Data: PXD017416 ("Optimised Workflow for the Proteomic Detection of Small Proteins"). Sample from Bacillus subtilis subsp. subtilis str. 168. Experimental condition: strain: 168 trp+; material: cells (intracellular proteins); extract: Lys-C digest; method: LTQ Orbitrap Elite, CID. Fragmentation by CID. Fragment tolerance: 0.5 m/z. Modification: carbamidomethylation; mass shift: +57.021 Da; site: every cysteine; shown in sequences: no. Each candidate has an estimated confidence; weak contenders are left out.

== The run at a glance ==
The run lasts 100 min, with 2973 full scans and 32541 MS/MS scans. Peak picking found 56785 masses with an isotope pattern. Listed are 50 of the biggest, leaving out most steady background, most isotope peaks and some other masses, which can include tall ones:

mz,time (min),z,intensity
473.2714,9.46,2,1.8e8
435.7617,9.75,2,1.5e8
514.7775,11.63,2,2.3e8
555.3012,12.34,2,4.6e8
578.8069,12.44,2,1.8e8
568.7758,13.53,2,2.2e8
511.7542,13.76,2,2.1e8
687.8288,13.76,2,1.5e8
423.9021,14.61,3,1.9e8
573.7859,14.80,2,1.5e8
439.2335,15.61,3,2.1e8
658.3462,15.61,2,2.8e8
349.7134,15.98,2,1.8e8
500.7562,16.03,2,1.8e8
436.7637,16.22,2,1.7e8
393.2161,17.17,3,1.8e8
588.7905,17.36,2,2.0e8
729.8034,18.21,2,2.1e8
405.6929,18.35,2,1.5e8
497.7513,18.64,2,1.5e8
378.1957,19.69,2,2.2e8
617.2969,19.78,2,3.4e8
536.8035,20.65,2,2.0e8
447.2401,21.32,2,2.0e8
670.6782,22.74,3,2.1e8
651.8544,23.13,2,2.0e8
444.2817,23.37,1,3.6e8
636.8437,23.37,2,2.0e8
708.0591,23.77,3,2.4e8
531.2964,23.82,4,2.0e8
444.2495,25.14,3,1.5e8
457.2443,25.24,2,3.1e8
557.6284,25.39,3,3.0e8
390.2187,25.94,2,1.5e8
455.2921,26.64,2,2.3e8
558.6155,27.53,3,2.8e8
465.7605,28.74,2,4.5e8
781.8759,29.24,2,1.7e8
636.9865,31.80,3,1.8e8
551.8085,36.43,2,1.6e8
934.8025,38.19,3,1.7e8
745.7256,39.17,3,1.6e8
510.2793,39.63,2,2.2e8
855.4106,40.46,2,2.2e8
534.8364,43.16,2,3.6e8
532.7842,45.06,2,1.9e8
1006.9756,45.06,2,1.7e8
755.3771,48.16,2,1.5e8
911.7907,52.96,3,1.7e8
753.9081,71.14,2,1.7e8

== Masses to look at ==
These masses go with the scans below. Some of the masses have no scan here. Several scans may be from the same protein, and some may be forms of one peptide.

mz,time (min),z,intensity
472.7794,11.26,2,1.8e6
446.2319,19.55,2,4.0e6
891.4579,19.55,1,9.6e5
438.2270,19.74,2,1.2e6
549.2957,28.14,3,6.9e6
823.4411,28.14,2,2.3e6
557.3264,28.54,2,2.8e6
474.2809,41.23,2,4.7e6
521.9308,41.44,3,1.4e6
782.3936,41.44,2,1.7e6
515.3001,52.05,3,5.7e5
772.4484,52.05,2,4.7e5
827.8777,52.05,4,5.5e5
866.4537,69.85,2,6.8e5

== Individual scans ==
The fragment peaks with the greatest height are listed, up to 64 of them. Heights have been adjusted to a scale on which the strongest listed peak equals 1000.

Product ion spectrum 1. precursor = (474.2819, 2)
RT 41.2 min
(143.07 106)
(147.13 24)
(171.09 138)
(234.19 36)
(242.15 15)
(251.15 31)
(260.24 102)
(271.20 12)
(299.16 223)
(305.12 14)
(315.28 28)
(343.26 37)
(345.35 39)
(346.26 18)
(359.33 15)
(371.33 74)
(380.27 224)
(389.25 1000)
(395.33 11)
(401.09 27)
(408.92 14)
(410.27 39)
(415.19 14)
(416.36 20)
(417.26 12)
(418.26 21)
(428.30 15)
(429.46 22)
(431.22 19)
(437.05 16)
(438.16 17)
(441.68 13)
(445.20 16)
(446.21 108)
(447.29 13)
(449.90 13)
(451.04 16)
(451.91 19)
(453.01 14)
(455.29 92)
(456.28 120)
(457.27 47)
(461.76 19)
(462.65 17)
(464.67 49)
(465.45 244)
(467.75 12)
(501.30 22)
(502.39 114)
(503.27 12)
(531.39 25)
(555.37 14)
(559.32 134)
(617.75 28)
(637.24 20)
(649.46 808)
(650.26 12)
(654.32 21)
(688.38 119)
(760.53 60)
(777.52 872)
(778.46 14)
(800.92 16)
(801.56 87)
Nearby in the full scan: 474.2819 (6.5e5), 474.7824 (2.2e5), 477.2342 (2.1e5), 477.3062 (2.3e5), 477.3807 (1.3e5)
Explained peaks: {"147.13": "y1 +K", "260.24": "y2 +L", "389.25": "y3 +E", "502.39": "y4 +L", "649.46": "y5 +F", "777.52": "y6 +Q", "171.09": "b2 +GI", "299.16": "b3 +Q", "446.21": "b4 +F", "559.32": "b5 +L", "688.38": "b6 +E", "801.56": "b7 +L", "371.33": "y3-18", "760.53": "y6-17", "380.27": "y6-18^2", "143.07": "a2", "418.26": "a4", "531.39": "a5", "465.45": "parent-18^2", "447.29": "b4 13C", "503.27": "y4 13C", "778.46": "y6 13C"}
Proposed sequence: GIQFLELK
How sure: secure

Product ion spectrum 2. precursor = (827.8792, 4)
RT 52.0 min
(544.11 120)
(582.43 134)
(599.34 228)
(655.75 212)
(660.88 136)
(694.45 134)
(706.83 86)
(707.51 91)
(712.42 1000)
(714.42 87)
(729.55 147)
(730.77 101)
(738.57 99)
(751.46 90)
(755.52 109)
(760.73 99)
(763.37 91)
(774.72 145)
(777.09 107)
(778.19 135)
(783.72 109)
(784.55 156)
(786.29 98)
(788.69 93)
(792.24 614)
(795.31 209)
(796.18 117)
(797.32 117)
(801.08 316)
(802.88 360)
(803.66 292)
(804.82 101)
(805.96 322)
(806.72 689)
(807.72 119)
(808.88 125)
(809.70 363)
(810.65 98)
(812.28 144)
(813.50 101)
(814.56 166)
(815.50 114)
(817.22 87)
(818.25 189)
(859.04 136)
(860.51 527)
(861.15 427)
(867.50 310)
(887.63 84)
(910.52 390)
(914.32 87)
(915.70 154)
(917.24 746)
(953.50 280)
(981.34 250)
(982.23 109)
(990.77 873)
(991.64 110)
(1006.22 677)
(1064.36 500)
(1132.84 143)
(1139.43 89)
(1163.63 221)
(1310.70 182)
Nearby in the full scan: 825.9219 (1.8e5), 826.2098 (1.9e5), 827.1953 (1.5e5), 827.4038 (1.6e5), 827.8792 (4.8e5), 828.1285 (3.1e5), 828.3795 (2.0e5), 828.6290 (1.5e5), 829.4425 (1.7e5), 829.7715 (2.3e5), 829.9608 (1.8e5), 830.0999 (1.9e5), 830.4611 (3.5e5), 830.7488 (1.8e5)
Explained peaks: {"802.88": "y14^2", "860.51": "y15^2 +D", "990.77": "y17^2 +FI", "660.88": "y17^3", "867.50": "y22^3", "910.52": "y23^3 +E", "1006.22": "y26^3 +GTE", "738.57": "b12^2", "917.24": "y16^2 or y7", "1064.36": "y18^2 or b9-18"}
Proposed sequence: EYGTEEGCRVFFIDGSNDVNTYIHDLEK at M+1
How sure: secure

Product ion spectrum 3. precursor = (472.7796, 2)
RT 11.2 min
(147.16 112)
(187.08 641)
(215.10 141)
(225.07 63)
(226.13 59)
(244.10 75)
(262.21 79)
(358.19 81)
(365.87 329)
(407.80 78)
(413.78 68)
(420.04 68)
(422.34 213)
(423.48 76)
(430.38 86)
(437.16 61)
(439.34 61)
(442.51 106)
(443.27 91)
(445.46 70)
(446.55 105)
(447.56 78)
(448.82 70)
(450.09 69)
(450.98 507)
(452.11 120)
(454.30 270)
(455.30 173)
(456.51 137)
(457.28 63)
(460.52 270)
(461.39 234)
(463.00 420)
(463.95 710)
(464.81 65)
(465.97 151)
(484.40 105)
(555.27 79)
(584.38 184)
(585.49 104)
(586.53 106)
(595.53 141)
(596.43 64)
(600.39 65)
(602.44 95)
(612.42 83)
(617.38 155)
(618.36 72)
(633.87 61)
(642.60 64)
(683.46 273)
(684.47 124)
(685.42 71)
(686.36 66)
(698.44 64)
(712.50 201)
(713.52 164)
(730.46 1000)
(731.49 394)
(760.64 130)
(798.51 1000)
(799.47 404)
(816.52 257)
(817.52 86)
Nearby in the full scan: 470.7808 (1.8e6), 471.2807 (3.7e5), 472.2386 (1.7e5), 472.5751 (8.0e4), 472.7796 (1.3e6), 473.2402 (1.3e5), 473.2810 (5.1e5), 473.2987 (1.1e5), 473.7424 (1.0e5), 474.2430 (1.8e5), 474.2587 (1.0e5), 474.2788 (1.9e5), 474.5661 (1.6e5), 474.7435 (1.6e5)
Explained peaks: {"147.16": "y1 +K", "262.21": "y2 +D", "617.38": "y6", "730.46": "y7 +L", "365.87": "y7^2", "422.34": "y8^2 +I", "215.10": "b2 +TI", "484.40": "b4 +LR", "555.27": "b5 +A", "612.42": "b6 +G", "683.46": "b7 +A", "798.51": "b8 +D", "244.10": "y2-18", "600.39": "y6-17", "187.08": "a2", "584.38": "a6", "463.95": "parent-18^2", "618.36": "y6 13C", "684.47": "b7 13C", "731.49": "y7 13C", "799.47": "b8 13C"}
Proposed sequence: TILRAGADK
How sure: secure

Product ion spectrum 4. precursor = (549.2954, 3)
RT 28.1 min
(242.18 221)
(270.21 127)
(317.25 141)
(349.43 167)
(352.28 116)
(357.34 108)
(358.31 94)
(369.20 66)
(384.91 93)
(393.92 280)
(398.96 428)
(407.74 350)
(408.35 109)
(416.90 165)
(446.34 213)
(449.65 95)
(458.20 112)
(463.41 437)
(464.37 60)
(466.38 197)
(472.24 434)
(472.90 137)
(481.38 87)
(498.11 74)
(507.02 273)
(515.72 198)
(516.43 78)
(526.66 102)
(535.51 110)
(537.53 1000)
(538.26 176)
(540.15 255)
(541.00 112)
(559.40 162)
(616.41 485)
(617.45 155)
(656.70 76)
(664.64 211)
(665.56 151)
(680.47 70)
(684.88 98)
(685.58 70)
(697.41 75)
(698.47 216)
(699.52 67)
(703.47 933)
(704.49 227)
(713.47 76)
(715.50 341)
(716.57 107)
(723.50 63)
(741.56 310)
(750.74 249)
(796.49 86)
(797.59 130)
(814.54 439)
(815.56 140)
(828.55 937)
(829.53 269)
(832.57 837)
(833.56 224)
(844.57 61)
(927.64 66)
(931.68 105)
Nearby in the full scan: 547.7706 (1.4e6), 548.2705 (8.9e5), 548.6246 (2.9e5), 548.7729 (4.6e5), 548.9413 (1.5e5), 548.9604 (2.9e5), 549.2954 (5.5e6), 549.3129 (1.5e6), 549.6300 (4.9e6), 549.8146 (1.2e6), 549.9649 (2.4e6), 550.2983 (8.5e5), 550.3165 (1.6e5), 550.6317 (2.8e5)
Explained peaks: {"317.25": "y3 +GLK", "446.34": "y4 +E", "559.40": "y5 +I", "616.41": "y6 +G", "703.47": "y7 +S", "352.28": "y7^2", "832.57": "y8 +E", "416.90": "y8^2", "931.68": "y9 +V", "466.38": "y9^2", "715.50": "b6", "814.54": "b7 +V", "407.74": "b7^2", "472.24": "b8^2 +E", "369.20": "b3-17", "697.41": "b6-18", "796.49": "b7-18", "398.96": "b7-18^2", "463.41": "b8-18^2", "535.51": "b10-18^2", "684.88": "b13-18^2", "741.56": "b14-18^2", "507.02": "b9-18^2 or y14^3", "750.74": "b14^2 or y14-18^2", "617.45": "y6 13C", "704.49": "y7 13C", "716.57": "b6 13C", "815.56": "b7 13C", "833.56": "y8 13C"}
Proposed sequence: QTRSELVESGIEGLK
How sure: secure

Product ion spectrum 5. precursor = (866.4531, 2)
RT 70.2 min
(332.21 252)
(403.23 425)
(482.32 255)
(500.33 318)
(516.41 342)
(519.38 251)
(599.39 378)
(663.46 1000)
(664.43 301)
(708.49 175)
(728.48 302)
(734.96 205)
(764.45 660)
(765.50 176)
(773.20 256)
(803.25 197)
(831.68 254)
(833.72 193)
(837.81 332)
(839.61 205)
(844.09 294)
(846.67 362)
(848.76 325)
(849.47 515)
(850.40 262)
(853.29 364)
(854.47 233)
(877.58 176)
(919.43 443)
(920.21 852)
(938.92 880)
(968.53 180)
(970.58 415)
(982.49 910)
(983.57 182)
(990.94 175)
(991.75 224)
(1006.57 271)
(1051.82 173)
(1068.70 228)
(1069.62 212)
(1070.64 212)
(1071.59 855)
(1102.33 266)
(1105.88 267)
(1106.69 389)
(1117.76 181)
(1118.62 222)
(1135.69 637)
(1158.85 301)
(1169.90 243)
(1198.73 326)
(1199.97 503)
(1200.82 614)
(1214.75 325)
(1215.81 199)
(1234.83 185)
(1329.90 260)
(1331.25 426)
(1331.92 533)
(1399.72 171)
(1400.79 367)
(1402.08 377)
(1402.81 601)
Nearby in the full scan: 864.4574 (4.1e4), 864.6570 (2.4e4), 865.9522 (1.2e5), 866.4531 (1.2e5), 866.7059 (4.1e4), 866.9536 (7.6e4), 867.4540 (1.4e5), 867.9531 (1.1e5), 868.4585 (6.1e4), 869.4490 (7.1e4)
Explained peaks: no ion series assigned
Proposed sequence: not identified

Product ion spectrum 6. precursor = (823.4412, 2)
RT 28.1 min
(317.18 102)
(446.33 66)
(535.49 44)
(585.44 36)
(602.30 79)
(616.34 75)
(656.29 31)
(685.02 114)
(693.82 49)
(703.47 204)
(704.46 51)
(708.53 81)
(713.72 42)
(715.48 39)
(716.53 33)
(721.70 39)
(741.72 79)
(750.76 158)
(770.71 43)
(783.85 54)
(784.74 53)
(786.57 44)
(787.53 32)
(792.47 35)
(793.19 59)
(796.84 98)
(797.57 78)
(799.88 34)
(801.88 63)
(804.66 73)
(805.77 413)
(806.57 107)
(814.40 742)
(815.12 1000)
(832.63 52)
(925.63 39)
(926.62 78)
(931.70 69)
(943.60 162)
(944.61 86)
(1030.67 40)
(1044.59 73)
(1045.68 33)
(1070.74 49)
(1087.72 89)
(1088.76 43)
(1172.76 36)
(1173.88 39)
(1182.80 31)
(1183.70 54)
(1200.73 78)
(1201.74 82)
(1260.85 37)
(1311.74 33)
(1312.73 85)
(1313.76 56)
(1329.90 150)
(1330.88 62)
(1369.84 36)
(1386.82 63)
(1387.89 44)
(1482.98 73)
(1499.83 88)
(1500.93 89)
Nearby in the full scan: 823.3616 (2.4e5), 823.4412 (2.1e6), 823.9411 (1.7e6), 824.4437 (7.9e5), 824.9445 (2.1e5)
Same neutral mass as scan 4, at another charge and at about the same time. Recurring here: scan 4's b6, y3, y4, y6, y7, y8 and y9.
Explained peaks: {"317.18": "y3 +GLK", "446.33": "y4 +E", "616.34": "y6 +GI", "703.47": "y7 +S", "832.63": "y8 +E", "931.70": "y9 +V", "1044.59": "y10 +L", "1173.88": "y11 +E", "1260.85": "y12 +S", "602.30": "b5", "715.48": "b6 +L", "943.60": "b8 +VE", "1030.67": "b9 +S", "1087.72": "b10 +G", "1200.73": "b11 +I", "1329.90": "b12 +E", "1386.82": "b13 +G", "1499.83": "b14 +L", "1500.93": "y14-17", "585.44": "b5-17", "797.57": "b7-17", "925.63": "b8-18", "926.62": "b8-17", "1182.80": "b11-18", "1183.70": "b11-17", "1311.74": "b12-18", "1312.73": "b12-17", "1369.84": "b13-17", "685.02": "b13-18^2", "786.57": "a7", "1172.76": "a11", "750.76": "y14-18^2 or b14^2", "704.46": "y7 13C", "944.61": "b8 13C", "1045.68": "y10 13C", "1088.76": "b10 13C", "1313.76": "b12-17 13C", "1330.88": "b12 13C", "1387.89": "b13 13C"}
Proposed sequence: QTRSELVESGIEGLK
How sure: secure

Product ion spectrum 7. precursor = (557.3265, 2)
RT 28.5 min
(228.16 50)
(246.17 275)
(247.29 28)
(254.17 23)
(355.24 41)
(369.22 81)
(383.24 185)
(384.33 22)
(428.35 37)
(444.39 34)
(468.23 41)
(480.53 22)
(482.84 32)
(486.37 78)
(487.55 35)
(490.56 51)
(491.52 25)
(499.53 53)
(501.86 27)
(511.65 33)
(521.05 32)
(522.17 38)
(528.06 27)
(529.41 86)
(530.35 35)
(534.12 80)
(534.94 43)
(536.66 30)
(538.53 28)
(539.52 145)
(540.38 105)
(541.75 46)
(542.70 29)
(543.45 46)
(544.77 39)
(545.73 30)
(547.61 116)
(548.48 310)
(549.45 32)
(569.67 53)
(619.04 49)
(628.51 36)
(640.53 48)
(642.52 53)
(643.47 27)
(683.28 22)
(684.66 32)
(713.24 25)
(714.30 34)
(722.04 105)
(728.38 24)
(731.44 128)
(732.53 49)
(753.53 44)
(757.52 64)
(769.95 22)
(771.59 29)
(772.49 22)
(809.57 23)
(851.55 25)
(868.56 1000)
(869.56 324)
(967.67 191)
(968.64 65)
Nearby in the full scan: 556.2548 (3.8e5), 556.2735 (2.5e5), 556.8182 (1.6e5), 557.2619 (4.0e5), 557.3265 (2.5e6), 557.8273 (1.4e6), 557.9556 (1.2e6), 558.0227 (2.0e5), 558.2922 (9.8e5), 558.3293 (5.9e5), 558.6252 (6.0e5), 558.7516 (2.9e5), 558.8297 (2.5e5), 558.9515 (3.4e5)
Explained peaks: {"246.17": "y2 +VK", "731.44": "y6", "383.24": "b3 +RII", "480.53": "b4 +P", "640.53": "b5 +C", "753.53": "b6 +L", "868.56": "b7 +D", "967.67": "b8 +V", "851.55": "b7-17", "548.48": "parent-18^2", "384.33": "b3 13C", "732.53": "y6 13C", "869.56": "b7 13C", "968.64": "b8 13C"}
Proposed sequence: RIIPCLDVK
How sure: secure

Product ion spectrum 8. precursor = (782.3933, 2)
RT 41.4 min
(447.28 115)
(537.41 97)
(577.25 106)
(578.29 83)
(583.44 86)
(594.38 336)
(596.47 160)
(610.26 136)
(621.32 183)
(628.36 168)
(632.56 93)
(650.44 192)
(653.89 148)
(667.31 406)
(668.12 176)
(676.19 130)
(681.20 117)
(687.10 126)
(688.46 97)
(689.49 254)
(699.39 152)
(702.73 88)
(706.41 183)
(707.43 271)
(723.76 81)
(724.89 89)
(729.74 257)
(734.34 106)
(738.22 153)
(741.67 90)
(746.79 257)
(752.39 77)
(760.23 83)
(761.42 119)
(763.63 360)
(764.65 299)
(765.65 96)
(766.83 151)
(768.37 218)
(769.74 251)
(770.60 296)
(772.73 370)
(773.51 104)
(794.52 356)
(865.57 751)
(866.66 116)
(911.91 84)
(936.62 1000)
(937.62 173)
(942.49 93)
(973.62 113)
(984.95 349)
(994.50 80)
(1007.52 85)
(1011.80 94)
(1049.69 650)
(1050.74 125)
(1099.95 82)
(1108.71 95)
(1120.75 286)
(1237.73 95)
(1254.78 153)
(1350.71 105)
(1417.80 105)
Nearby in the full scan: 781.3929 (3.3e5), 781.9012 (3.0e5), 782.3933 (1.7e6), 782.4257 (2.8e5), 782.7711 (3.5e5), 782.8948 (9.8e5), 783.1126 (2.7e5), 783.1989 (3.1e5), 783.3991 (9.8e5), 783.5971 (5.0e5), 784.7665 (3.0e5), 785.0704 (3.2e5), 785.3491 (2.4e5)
Explained peaks: {"447.28": "y3 +HYK", "594.38": "y4 +F", "707.43": "y5 +I", "794.52": "y6 +S", "865.57": "y7 +A", "936.62": "y8 +A", "1049.69": "y9 +L", "1120.75": "y10 +A", "596.47": "y11^2 +A", "628.36": "b7", "699.39": "b8 +A", "770.60": "b9 +A", "1254.78": "b13", "1417.80": "b14 +Y", "752.39": "b9-18", "689.49": "y5-18 or y13^2", "866.66": "y7 13C", "937.62": "y8 13C", "1050.74": "y9 13C"}
Proposed sequence: GEADAALAASIFHYK
How sure: secure

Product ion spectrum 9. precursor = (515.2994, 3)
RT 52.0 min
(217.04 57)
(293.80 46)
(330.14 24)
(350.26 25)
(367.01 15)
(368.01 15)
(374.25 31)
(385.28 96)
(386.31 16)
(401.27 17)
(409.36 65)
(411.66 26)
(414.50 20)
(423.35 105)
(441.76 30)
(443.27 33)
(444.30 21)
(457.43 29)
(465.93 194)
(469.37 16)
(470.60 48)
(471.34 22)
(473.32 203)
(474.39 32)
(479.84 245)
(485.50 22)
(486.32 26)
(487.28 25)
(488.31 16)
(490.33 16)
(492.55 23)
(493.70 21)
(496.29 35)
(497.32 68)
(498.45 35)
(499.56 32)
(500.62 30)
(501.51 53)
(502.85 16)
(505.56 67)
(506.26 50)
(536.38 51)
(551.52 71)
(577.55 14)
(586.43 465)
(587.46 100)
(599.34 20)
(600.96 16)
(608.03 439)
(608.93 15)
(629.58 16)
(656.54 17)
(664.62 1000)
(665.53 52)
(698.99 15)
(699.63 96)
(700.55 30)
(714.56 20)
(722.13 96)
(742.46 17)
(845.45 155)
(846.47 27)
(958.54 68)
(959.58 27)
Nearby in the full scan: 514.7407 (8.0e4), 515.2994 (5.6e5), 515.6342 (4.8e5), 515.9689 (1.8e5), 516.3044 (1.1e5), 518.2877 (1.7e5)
Explained peaks: {"374.25": "y3 +NLK", "473.32": "y4 +V", "586.43": "y5 +I", "293.80": "y5^2", "350.26": "y6^2 +I", "551.52": "y9^2 +RDM", "608.03": "y10^2 +L", "664.62": "y11^2 +I", "722.13": "y12^2 +D", "217.04": "b2 +TD", "330.14": "b3 +I", "443.27": "b4 +L", "599.34": "b5 +R", "845.45": "b7 +DM", "423.35": "b7^2", "958.54": "b8 +I", "479.84": "b8^2", "536.38": "b9^2 +I", "699.63": "b12^2 or y6", "474.39": "y4 13C", "587.46": "y5 13C", "846.47": "b7 13C", "959.58": "b8 13C"}
Proposed sequence: TDILRDMIIVNLK
How sure: secure

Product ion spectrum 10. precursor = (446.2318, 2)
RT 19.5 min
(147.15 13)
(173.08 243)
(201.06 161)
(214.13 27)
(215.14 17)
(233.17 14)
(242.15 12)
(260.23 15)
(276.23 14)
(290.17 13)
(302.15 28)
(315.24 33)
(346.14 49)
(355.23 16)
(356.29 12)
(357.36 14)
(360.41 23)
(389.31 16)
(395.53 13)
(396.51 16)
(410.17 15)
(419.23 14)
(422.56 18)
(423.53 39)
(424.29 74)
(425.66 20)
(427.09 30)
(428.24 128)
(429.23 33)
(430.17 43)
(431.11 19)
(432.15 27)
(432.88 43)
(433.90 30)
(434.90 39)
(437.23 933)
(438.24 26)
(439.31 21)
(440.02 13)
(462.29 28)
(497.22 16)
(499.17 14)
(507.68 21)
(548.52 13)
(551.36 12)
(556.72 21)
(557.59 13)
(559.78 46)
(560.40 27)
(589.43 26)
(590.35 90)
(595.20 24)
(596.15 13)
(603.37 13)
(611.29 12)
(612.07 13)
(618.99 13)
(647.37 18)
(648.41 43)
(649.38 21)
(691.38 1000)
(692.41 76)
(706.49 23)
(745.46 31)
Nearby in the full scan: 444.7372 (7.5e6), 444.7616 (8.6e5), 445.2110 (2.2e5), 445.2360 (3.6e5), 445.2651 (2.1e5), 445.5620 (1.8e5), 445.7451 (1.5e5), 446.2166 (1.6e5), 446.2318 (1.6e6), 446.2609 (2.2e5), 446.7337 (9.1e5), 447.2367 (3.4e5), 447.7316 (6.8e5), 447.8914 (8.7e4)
Explained peaks: {"462.29": "y3 +WEK", "590.35": "y4 +Q", "691.38": "y5 +T", "201.06": "b2 +SI", "302.15": "b3 +T", "430.17": "b4 +Q", "745.46": "b6 +WE", "173.08": "a2", "437.23": "parent-18^2", "692.41": "y5 13C"}
Proposed sequence: SITQWEK
How sure: probable

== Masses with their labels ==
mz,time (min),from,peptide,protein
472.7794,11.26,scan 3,TILRAGADK,hisF
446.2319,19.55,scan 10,SITQWEK,ybcI
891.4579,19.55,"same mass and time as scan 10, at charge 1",SITQWEK,ybcI
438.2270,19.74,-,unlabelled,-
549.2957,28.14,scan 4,QTRSELVESGIEGLK,ybcI
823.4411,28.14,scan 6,QTRSELVESGIEGLK,ybcI
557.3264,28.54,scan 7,RIIPCLDVK,hisF
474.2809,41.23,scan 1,GIQFLELK,hisF
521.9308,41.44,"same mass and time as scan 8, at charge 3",GEADAALAASIFHYK,hisF
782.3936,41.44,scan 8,GEADAALAASIFHYK,hisF
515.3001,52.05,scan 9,TDILRDMIIVNLK,ybcI
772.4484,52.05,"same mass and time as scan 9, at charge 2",TDILRDMIIVNLK,ybcI
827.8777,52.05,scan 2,EYGTEEGCRVFFIDGSNDVNTYIHDLEK at M+1,bioW
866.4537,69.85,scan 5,unlabelled,-

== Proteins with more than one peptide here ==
- Scans 1, 3, 7 and 8: 4 peptides of Imidazole glycerol phosphate synthase subunit HisF (hisF, O34727). These scans cover residues 5-13, 20-27, 91-99 and 219-233 of its 252 residues.
- Scans 4, 6, 9 and 10: 3 peptides of Uncharacterized protein YbcI (ybcI, O34380). These scans cover residues 15-21, 33-45 and 67-81 of its 124 residues.